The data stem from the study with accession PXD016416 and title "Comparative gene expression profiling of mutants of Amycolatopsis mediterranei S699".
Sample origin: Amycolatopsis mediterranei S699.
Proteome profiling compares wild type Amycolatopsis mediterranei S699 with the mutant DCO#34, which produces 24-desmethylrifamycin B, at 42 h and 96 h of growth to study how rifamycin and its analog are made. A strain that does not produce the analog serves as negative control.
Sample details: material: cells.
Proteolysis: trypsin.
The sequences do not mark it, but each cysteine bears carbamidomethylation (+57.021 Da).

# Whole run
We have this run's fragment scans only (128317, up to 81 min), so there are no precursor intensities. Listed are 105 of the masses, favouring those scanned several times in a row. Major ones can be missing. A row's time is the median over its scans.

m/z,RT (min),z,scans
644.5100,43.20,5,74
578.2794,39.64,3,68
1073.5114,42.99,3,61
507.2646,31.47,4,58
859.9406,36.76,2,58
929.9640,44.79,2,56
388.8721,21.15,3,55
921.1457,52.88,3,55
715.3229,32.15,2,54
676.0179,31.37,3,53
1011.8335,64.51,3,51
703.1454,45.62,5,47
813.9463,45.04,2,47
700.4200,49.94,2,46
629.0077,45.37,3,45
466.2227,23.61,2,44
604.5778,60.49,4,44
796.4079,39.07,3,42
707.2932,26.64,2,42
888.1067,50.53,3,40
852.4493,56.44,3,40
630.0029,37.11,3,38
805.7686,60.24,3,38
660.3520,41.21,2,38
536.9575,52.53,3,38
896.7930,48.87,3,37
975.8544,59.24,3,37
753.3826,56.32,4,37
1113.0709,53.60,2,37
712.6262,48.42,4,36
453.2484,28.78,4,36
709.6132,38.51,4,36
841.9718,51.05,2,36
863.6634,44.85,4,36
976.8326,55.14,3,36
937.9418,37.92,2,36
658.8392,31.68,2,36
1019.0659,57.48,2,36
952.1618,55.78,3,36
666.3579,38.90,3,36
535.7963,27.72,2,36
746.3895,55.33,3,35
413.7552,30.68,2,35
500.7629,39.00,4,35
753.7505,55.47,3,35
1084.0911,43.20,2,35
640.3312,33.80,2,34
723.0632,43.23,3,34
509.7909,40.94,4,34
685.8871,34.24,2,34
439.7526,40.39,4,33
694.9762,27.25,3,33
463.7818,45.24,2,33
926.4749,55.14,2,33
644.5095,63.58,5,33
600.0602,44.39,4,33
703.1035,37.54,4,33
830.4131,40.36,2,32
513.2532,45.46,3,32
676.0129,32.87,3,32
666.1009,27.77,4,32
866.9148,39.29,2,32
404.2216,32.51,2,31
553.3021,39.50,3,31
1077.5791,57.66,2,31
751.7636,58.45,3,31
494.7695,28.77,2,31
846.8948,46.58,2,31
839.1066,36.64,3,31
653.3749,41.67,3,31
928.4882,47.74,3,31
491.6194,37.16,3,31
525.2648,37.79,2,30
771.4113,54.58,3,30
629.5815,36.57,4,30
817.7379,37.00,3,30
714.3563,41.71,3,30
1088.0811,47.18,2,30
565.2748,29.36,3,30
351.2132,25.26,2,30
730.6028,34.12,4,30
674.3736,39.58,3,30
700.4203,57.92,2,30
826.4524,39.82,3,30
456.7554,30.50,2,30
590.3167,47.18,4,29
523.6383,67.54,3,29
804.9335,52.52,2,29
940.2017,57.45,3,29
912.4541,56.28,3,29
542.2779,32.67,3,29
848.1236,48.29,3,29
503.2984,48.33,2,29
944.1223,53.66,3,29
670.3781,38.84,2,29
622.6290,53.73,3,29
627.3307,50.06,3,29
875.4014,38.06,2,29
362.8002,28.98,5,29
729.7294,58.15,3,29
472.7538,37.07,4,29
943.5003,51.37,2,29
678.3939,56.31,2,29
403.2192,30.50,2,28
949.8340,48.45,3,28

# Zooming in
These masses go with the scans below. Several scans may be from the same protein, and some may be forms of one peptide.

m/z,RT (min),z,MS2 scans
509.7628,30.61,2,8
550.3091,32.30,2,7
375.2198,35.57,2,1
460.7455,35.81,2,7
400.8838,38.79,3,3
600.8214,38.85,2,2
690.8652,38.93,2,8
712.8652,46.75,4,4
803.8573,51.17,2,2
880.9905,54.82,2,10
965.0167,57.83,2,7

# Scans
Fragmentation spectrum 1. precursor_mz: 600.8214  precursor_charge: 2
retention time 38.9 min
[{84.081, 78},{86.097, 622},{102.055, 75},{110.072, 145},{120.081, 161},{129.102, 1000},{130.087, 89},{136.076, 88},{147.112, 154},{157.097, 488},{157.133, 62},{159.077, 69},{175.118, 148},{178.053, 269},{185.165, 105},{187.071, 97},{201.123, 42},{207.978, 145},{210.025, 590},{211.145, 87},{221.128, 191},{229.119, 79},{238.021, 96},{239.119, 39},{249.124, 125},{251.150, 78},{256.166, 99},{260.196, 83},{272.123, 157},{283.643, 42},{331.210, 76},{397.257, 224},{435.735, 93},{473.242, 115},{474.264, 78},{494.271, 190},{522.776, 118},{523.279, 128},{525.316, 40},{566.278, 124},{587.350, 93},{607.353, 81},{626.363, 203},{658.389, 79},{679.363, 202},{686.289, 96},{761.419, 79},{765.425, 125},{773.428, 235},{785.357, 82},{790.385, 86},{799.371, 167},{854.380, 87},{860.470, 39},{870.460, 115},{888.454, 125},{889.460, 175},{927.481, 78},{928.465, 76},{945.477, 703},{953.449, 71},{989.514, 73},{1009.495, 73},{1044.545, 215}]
What it could be:
1) GVVGDFTQHLK (0.99)
Fragment assignments:
84.081 → imm. K-17
86.097 → imm. L/I
110.072 → imm. H
120.081 → imm. F
129.102 → a2
130.087 → y1-17
147.112 → y1
157.097 → b2
221.128 → internal-FT-28
249.124 → internal-FT
251.150 → internal-HL
256.166 → b3
260.196 → y2
272.123 → internal-VGD
397.257 → y3
473.242 → y8^2
522.776 → y9^2
523.279 → y9^2 M+1
525.316 → y4
626.363 → y5
773.428 → y6
888.454 → y7
945.477 → y8
1044.545 → y9
Likely also present: RHNSALLDEGTLYVGR (3+, m/z 600.98): y1 175.118, y3 331.210, y4 494.271, b5 566.278, y5 607.353, b6 679.363, y7 765.425, y9 1009.495

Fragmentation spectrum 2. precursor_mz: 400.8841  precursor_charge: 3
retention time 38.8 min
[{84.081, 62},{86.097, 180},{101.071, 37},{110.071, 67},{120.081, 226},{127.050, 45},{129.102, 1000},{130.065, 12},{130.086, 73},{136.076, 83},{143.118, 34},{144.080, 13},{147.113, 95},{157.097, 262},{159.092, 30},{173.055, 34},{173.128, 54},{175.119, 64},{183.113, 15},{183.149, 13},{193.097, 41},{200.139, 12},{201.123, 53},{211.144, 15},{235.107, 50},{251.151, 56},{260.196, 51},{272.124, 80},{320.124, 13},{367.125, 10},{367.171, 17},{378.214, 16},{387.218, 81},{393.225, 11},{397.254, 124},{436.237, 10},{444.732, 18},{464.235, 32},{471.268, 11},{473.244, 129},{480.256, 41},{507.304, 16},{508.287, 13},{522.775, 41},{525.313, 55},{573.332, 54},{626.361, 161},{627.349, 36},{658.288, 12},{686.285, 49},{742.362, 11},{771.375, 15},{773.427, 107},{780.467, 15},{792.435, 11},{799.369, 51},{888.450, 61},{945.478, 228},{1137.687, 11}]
Same neutral mass as scan 1, in a different charge state and at about the same time. Shared peaks include that scan's y3, y4, y5, y6, y7, y8, y8^2 and y9^2.
What it could be:
1) GVVGDFTQHLK (0.99)
Fragment assignments:
84.081 → imm. K-17
86.097 → imm. L/I
101.071 → imm. Q
110.071 → imm. H
120.081 → imm. F
129.102 → a2
130.086 → y1-17
147.113 → y1
157.097 → b2
173.055 → internal-GD
251.151 → internal-HL
260.196 → y2
272.124 → internal-VGD
320.124 → internal-GDF
367.171 → internal-TQH
378.214 → y6-18^2
387.218 → y6^2
397.254 → y3
444.732 → y7^2
464.235 → y8-18^2
473.244 → y8^2
480.256 → internal-TQHL
507.304 → y4-18
508.287 → y4-17
522.775 → y9^2
525.313 → y4
626.361 → y5
773.427 → y6
888.450 → y7
945.478 → y8

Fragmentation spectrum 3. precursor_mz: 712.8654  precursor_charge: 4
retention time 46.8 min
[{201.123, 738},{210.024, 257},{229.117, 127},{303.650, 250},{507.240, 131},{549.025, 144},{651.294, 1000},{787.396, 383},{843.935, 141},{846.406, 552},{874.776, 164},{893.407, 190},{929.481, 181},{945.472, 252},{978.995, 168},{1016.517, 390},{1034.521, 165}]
What it could be:
1) EVLAAHAGDVAELTGAHTLVELGSGSSEK (0.60)
2) other (0.40)
Fragment assignments:
201.123 → a2
229.117 → b2
507.240 → y5
651.294 → y7
846.406 → b9-18
893.407 → y9
945.472 → b10-18
1016.517 → b11-18
1034.521 → b11

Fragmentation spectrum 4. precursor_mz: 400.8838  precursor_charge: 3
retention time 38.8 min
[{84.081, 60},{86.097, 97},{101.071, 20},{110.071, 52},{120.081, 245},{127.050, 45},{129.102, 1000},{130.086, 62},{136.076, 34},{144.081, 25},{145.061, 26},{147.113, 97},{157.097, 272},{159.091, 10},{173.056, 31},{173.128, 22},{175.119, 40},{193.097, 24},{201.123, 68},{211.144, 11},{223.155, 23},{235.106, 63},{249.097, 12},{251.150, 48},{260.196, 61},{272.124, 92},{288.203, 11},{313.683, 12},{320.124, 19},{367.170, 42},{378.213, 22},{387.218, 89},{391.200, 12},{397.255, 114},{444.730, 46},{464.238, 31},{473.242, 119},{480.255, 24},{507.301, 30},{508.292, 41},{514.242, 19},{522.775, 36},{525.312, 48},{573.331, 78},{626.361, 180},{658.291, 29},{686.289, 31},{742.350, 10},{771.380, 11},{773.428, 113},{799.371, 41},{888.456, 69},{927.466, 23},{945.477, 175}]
The same precursor as scan 2 and at about the same time. Recurring here: scan 2's y5, y6, y6^2, y7, y7^2, y8, y8^2 and y9^2.
What it could be:
1) GVVGDFTQHLK (0.99)
Fragment assignments:
84.081 → imm. K-17
86.097 → imm. L/I
101.071 → imm. Q
110.071 → imm. H
120.081 → imm. F
129.102 → a2
130.086 → y1-17
145.061 → internal-GD-28
147.113 → y1
157.097 → b2
173.056 → internal-GD
223.155 → internal-HL-28
251.150 → internal-HL
260.196 → y2
272.124 → internal-VGD
313.683 → y5^2
320.124 → internal-GDF
367.170 → internal-TQH
378.213 → y6-18^2
387.218 → y6^2
397.255 → y3
444.730 → y7^2
464.238 → y8-18^2
473.242 → y8^2
480.255 → internal-TQHL
507.301 → y4-18
508.292 → y4-17
514.242 → internal-FTQH
522.775 → y9^2
525.312 → y4
626.361 → y5
773.428 → y6
888.456 → y7
927.466 → y8-18
945.477 → y8

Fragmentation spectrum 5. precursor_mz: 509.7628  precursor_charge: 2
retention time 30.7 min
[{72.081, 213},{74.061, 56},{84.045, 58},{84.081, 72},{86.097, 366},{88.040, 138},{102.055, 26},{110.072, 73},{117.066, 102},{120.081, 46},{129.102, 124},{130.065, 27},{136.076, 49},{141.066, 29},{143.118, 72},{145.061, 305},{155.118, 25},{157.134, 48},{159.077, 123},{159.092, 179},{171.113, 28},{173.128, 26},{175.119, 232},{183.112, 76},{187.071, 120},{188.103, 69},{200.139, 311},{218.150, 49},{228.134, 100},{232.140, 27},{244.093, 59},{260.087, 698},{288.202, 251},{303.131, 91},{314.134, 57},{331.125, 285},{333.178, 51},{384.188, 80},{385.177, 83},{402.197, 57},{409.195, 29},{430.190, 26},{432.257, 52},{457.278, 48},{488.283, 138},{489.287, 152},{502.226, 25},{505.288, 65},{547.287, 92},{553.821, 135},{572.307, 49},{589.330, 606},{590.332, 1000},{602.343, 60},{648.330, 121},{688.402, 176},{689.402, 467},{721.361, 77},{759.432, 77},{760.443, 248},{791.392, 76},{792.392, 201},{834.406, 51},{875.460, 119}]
What it could be:
1) SGDAVTAELR (0.99)
Fragment assignments:
72.081 → imm. V
74.061 → imm. T
84.045 → imm. E-18
86.097 → imm. L/I
88.040 → imm. D
102.055 → imm. E
117.066 → a2
145.061 → b2
175.119 → y1
244.093 → internal-GDA
260.087 → b3
288.202 → y2
303.131 → a4
331.125 → b4
402.197 → a5
430.190 → b5
488.283 → y4
572.307 → y5-17
589.330 → y5
688.402 → y6
759.432 → y7

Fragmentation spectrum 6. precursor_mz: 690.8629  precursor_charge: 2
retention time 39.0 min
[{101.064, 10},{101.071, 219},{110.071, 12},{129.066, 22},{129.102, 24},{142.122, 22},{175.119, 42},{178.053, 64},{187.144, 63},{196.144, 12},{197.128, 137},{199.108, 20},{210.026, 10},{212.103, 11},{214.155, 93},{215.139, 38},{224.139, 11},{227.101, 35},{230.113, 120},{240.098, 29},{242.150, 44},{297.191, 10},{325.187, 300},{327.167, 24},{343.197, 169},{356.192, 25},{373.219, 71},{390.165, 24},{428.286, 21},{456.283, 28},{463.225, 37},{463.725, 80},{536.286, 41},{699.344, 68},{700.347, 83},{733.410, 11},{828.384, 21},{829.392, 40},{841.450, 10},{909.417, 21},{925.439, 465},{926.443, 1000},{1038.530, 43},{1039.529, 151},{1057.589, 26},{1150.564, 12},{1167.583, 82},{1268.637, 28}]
What it could be:
1) ITQLPEYYPTR (0.99)
Fragment assignments:
101.071 → imm. Q
175.119 → y1
187.144 → a2
197.128 → b2-18
215.139 → b2
325.187 → b3-18
343.197 → b3
356.192 → y3-17
373.219 → y3
390.165 → internal-PEY
428.286 → a4
456.283 → b4
463.225 → y7^2
536.286 → y4
699.344 → y5
828.384 → y6
925.439 → y7
1038.530 → y8

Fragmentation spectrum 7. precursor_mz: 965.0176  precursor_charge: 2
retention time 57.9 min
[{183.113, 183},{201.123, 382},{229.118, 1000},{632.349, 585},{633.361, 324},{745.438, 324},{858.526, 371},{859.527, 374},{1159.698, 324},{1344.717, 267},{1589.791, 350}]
What it could be:
1) EVLDEGEWLLLGTDLVK (0.90)
Fragment assignments:
201.123 → a2
229.118 → b2
632.349 → y6
745.438 → y7
858.526 → y8
859.527 → y8 M+1

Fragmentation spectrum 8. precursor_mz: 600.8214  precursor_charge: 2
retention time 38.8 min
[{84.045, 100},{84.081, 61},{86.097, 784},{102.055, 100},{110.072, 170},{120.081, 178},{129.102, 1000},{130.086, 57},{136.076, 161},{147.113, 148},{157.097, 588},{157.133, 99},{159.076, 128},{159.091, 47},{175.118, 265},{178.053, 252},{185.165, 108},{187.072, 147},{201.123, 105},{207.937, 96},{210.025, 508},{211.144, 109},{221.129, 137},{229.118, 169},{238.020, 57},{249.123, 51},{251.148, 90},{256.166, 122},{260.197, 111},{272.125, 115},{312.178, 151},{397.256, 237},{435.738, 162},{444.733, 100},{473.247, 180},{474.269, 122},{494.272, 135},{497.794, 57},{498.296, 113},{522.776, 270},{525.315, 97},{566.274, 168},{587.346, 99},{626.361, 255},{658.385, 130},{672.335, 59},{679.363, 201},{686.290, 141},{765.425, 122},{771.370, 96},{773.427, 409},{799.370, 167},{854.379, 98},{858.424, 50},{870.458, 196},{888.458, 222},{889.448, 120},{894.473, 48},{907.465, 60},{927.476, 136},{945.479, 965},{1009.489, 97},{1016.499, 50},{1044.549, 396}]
Same precursor as scan 1 and at about the same time. The peaks in common include that scan's y4, y5, y6, y7, y8, y8^2, y9 and y9^2.
What it could be:
1) GVVGDFTQHLK (0.99)
Fragment assignments:
84.045 → imm. Q-17
84.081 → imm. K-17
86.097 → imm. L/I
110.072 → imm. H
120.081 → imm. F
129.102 → a2
130.086 → y1-17
147.113 → y1
157.097 → b2
221.129 → internal-FT-28
249.123 → internal-FT
251.148 → internal-HL
256.166 → b3
260.197 → y2
272.125 → internal-VGD
397.256 → y3
444.733 → y7^2
473.247 → y8^2
522.776 → y9^2
525.315 → y4
626.361 → y5
773.427 → y6
888.458 → y7
927.476 → y8-18
945.479 → y8
1044.549 → y9
Likely also present: RHNSALLDEGTLYVGR (3+, m/z 600.98): y1 175.118, y4 494.272, b6 679.363, y7 765.425, y8 894.473, y9 1009.489

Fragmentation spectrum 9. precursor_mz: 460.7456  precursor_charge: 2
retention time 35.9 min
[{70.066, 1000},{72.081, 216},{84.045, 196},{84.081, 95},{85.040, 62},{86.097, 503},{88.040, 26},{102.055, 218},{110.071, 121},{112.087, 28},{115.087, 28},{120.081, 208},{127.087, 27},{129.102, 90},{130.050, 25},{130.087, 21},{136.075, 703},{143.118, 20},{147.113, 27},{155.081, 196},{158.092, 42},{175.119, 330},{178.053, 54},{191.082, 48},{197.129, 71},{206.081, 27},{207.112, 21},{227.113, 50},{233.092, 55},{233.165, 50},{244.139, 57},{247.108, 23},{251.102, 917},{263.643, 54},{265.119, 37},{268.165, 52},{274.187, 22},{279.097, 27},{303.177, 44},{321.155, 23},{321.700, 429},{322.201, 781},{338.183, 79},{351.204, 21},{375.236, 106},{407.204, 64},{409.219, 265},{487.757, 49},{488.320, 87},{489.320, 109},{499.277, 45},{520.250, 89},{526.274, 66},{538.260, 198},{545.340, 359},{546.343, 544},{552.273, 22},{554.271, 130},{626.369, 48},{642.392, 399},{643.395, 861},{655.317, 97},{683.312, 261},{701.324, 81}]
What it could be:
1) DYPGLTVR (0.99)
Fragment assignments:
70.066 → imm. P
72.081 → imm. V
86.097 → imm. L/I
88.040 → a1
112.087 → imm. R-17
127.087 → internal-PG-28
136.075 → imm. Y
155.081 → internal-PG
158.092 → y1-17
175.119 → y1
251.102 → a2
268.165 → internal-PGL
274.187 → y2
279.097 → b2
321.700 → y6^2
375.236 → y3
488.320 → y4
545.340 → y5
642.392 → y6

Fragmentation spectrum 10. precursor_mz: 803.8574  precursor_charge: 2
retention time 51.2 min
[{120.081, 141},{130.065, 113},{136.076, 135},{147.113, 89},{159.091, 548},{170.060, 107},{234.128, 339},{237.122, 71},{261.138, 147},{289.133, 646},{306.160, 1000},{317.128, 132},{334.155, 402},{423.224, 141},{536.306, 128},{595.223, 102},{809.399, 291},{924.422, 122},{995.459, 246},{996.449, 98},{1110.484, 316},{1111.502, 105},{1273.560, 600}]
What it could be:
1) WFYDADGSELFEK (0.99)
Fragment assignments:
120.081 → imm. F
136.076 → imm. Y
147.113 → y1
159.091 → imm. W
306.160 → a2
334.155 → b2
423.224 → y3
536.306 → y4
809.399 → y7
924.422 → y8
995.459 → y9
1110.484 → y10
1273.560 → y11

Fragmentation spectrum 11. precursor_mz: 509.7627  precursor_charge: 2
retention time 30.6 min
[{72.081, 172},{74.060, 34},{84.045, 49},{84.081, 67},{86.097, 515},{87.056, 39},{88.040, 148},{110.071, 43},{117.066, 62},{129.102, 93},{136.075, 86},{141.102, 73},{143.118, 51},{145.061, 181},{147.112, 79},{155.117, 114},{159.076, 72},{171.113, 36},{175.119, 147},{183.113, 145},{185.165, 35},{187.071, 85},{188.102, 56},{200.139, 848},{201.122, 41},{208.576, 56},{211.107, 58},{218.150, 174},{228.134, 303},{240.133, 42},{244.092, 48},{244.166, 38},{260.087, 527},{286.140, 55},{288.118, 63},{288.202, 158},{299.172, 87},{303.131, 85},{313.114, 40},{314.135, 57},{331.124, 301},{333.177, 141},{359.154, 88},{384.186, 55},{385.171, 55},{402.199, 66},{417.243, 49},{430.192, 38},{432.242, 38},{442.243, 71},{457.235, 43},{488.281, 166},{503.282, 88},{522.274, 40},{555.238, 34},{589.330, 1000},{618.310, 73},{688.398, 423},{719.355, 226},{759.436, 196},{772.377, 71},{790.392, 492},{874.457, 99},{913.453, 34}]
The same precursor as scan 5 and at about the same time. Recurring here: scan 5's b4, b5, y1, y2, y4, y5, y6 and y7.
What it could be:
1) SGDAVTAELR (0.99)
Fragment assignments:
72.081 → imm. V
74.060 → imm. T
84.045 → imm. E-18
86.097 → imm. L/I
88.040 → imm. D
117.066 → a2
143.118 → internal-AV-28
145.061 → b2
159.076 → internal-DA-28
171.113 → internal-AV
175.119 → y1
183.113 → internal-VT-18
187.071 → internal-DA
201.122 → internal-VT
244.092 → internal-GDA
260.087 → b3
286.140 → internal-DAV
288.202 → y2
303.131 → a4
313.114 → b4-18
331.124 → b4
402.199 → a5
417.243 → y3
430.192 → b5
457.235 → y9-18^2
488.281 → y4
589.330 → y5
688.398 → y6
759.436 → y7
874.457 → y8
Likely also present: NLATDAVDAK (2+, m/z 509.26): y1 147.112, y2 218.150, b2 228.134, b3 299.172, y3 333.177, y4 432.242, y5 503.282, y6 618.310, y7 719.355, y8 790.392

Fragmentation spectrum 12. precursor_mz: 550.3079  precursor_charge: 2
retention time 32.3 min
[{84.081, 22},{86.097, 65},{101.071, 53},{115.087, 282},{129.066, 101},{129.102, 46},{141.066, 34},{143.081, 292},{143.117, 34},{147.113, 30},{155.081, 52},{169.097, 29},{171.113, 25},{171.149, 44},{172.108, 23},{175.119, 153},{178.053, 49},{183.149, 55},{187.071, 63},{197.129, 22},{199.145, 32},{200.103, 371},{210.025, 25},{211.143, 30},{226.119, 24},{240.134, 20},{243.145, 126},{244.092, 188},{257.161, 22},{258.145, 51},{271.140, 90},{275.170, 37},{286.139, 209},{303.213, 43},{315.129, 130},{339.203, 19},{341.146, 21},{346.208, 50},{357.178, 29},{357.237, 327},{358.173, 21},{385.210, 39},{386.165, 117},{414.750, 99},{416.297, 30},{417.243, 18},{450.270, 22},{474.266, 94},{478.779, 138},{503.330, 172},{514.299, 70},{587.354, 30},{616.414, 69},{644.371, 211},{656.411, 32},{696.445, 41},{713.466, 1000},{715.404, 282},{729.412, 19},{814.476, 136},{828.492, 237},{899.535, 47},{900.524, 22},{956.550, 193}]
What it could be:
1) ADVVAGLGAAQK (0.99)
Fragment assignments:
84.081 → imm. K-17
86.097 → imm. L/I
101.071 → imm. Q
129.102 → y1-18
147.113 → y1
187.071 → b2
200.103 → internal-GAA
257.161 → y2-18
258.145 → a3
271.140 → internal-AAQ
275.170 → y2
286.139 → b3
346.208 → y3
385.210 → b4
417.243 → y4
474.266 → y5
587.354 → y6
644.371 → y7
715.404 → y8
814.476 → y9

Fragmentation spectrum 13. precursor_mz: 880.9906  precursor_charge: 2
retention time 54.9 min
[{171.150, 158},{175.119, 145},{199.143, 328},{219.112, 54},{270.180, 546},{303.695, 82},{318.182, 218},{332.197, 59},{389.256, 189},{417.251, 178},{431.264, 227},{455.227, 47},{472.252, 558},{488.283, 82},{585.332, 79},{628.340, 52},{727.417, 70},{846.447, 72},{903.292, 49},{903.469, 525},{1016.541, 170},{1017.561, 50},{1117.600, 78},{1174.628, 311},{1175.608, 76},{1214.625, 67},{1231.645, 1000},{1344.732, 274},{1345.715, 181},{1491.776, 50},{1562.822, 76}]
What it could be:
1) VVAFLGGTIGNFLPAER (0.99)
Fragment assignments:
171.150 → a2
175.119 → y1
199.143 → b2
219.112 → internal-AF
270.180 → b3
318.182 → internal-VAF
332.197 → internal-AFL
389.256 → a4
417.251 → b4
431.264 → internal-VAFL
455.227 → y4-17
472.252 → y4
585.332 → y5
727.417 → b8-18
846.447 → y7
903.469 → y8
1016.541 → y9
1117.600 → y10
1174.628 → y11
1214.625 → y12-17
1231.645 → y12
1344.732 → y13
1491.776 → y14
1562.822 → y15

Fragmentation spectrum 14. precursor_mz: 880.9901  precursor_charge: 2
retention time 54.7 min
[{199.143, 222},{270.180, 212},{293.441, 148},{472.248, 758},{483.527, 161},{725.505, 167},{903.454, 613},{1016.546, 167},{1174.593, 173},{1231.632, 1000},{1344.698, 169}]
The same precursor as scan 13 and at about the same time. Recurring here: that scan's b2, b3, y4, y8, y9 and y12.
What it could be:
1) VVAFLGGTIGNFLPAER (0.90)
Fragment assignments:
199.143 → b2
270.180 → b3
472.248 → y4
903.454 → y8
1016.546 → y9
1231.632 → y12

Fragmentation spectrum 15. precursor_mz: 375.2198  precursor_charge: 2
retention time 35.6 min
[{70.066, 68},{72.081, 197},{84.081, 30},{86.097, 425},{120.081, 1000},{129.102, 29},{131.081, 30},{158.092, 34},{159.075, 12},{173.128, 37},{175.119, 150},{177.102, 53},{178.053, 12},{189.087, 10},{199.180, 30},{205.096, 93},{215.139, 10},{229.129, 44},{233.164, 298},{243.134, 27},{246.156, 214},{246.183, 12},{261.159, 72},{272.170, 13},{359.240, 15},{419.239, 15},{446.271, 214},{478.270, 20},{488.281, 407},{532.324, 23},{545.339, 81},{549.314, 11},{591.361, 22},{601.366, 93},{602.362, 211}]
What it could be:
1) FGVSLAR (0.99)
Fragment assignments:
72.081 → imm. V
86.097 → imm. L/I
120.081 → imm. F
158.092 → y1-17
175.119 → y1
177.102 → a2
205.096 → b2
229.129 → y2-17
246.156 → y2
359.240 → y3
446.271 → y4
545.339 → y5
602.362 → y6

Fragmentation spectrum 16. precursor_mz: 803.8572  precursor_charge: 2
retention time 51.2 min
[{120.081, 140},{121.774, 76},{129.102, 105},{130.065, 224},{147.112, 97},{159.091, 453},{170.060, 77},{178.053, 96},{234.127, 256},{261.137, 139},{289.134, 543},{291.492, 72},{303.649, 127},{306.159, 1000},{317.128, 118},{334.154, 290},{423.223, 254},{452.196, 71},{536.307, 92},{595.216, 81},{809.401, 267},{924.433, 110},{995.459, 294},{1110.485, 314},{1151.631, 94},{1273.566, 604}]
Same precursor as scan 10 and at about the same time. The peaks in common include scan 10's y1, y3, y4, y7, y8, y9, y10 and y11.
What it could be:
1) WFYDADGSELFEK (0.99)
Fragment assignments:
120.081 → imm. F
129.102 → y1-18
147.112 → y1
159.091 → imm. W
306.159 → a2
334.154 → b2
423.223 → y3
536.307 → y4
809.401 → y7
924.433 → y8
995.459 → y9
1110.485 → y10
1273.566 → y11

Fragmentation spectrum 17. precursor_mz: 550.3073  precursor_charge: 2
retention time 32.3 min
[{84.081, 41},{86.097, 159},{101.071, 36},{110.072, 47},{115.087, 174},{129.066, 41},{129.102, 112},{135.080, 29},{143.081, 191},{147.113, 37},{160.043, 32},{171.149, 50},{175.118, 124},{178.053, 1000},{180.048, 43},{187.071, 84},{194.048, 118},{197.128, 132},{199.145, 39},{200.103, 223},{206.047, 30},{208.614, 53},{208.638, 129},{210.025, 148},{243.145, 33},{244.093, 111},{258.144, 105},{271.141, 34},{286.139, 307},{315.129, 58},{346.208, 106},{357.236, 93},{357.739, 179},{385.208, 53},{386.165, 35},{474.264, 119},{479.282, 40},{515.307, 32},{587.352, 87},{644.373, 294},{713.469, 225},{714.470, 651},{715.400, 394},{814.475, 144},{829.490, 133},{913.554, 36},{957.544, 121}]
Same precursor as scan 12 and at about the same time. Shared peaks include scan 12's b4, y1, y3, y5, y6, y7, y8 and y9.
What it could be:
1) ADVVAGLGAAQK (0.99)
Fragment assignments:
84.081 → imm. K-17
86.097 → imm. L/I
101.071 → imm. Q
129.102 → y1-18
147.113 → y1
187.071 → b2
200.103 → internal-GAA
258.144 → a3
271.141 → internal-AAQ
286.139 → b3
346.208 → y3
385.208 → b4
474.264 → y5
587.352 → y6
644.373 → y7
715.400 → y8
814.475 → y9
913.554 → y10

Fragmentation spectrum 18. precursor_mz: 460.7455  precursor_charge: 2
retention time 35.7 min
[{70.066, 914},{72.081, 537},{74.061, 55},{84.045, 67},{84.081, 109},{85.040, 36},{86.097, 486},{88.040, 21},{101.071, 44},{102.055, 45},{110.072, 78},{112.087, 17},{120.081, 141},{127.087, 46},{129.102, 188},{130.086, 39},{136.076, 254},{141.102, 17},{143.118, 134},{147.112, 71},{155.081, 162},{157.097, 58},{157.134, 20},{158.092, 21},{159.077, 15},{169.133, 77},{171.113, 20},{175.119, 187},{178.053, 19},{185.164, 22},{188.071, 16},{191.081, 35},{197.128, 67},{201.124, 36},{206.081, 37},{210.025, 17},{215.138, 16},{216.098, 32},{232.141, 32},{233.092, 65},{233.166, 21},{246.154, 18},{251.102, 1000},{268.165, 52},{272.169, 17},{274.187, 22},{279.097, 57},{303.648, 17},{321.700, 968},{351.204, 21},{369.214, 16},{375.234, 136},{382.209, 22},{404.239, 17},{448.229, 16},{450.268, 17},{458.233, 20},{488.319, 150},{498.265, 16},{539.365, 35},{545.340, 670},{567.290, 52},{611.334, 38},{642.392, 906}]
Same precursor as scan 9 and at about the same time. Recurring here: scan 9's b2, y1, y2, y3, y4, y5, y6 and y6^2.
What it could be:
1) DYPGLTVR (0.99)
Fragment assignments:
70.066 → imm. P
72.081 → imm. V
74.061 → imm. T
86.097 → imm. L/I
88.040 → a1
112.087 → imm. R-17
127.087 → internal-PG-28
136.076 → imm. Y
143.118 → internal-GL-28
155.081 → internal-PG
158.092 → y1-17
171.113 → internal-GL
175.119 → y1
197.128 → internal-LT-18
201.124 → internal-TV
215.138 → internal-LT
251.102 → a2
268.165 → internal-PGL
274.187 → y2
279.097 → b2
321.700 → y6^2
369.214 → internal-PGLT
375.234 → y3
488.319 → y4
545.340 → y5
642.392 → y6

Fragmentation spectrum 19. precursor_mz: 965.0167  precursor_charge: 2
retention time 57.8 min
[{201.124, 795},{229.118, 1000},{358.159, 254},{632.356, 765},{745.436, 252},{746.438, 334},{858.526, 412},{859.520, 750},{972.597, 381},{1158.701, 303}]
The same precursor as scan 7 and at about the same time. Recurring here: scan 7's b2, y6, y7 and y8.
What it could be:
1) EVLDEGEWLLLGTDLVK (0.90)
Fragment assignments:
201.124 → a2
229.118 → b2
358.159 → internal-LDE
632.356 → y6
745.436 → y7
858.526 → y8

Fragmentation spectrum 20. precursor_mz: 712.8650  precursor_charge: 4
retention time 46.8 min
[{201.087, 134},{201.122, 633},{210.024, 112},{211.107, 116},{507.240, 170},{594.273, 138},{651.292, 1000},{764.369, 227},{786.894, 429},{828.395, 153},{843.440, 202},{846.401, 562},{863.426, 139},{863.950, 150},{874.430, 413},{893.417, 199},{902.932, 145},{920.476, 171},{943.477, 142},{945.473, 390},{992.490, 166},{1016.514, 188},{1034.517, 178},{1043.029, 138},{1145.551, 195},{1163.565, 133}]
What it could be:
1) EVLAAHAGDVAELTGAHTLVELGSGSSEK (0.90)
Fragment assignments:
201.087 → internal-AE
201.122 → a2
211.107 → b2-18
507.240 → y5
594.273 → y6
651.292 → y7
764.369 → y8
786.894 → y16^2
843.440 → y17^2
846.401 → b9-18
863.426 → b18-18^2
893.417 → y9
943.477 → y19^2
945.473 → b10-18
992.490 → y10
1016.514 → b11-18
1034.517 → b11
1043.029 → b21^2
1145.551 → b12-18
1163.565 → b12

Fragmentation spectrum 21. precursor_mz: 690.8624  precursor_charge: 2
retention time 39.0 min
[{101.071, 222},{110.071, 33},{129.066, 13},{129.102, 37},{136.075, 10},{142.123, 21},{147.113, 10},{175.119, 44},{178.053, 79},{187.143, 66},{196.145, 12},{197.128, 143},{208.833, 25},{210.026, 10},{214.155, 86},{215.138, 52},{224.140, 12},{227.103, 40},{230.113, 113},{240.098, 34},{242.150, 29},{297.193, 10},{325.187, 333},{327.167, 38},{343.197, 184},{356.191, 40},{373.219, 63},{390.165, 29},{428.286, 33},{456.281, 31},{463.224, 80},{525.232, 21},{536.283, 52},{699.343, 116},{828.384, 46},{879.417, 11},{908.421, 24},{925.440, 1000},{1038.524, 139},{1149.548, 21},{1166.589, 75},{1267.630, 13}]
The same precursor as scan 6 and at about the same time. The peaks in common include scan 6's y1, y3, y4, y5, y6, y7, y7^2 and y8.
What it could be:
1) ITQLPEYYPTR (0.99)
Fragment assignments:
101.071 → imm. Q
136.075 → imm. Y
175.119 → y1
187.143 → a2
197.128 → b2-18
214.155 → internal-QL-28
215.138 → b2
227.103 → internal-PE
230.113 → internal-TQ
242.150 → internal-QL
325.187 → b3-18
343.197 → b3
356.191 → y3-17
373.219 → y3
390.165 → internal-PEY
428.286 → a4
456.281 → b4
463.224 → y7^2
525.232 → internal-YYPT
536.283 → y4
699.343 → y5
828.384 → y6
908.421 → y7-17
925.440 → y7
1038.524 → y8
1149.548 → y9-17
1166.589 → y9
1267.630 → y10

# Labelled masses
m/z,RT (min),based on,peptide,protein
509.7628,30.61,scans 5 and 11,SGDAVTAELR,egtD
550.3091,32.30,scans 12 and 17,ADVVAGLGAAQK,egtD
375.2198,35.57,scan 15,FGVSLAR,egtD
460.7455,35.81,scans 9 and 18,DYPGLTVR,egtD
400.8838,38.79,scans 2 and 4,GVVGDFTQHLK,egtD
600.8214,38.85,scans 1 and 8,GVVGDFTQHLK,egtD
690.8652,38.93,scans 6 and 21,ITQLPEYYPTR,egtD
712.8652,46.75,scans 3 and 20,EVLAAHAGDVAELTGAHTLVELGSGSSEK,egtD
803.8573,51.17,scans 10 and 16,WFYDADGSELFEK,egtD
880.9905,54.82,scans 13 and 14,VVAFLGGTIGNFLPAER,egtD
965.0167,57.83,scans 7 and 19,EVLDEGEWLLLGTDLVK,egtD

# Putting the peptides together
- Scans 1, 2, 4, 5, 6, 7, 8, 9, 10, 11, 12, 13, 14, 15, 16, 17, 18, 19, 20 and 21: 10 peptides of Histidine N-alpha-methyltransferase (egtD, A0A9R0UA68). These scans cover residues 11-32, 38-61, 65-93, 130-148, 157-173, 182-198 and 315-321 of its 325 residues. Scan 3 may belong here too.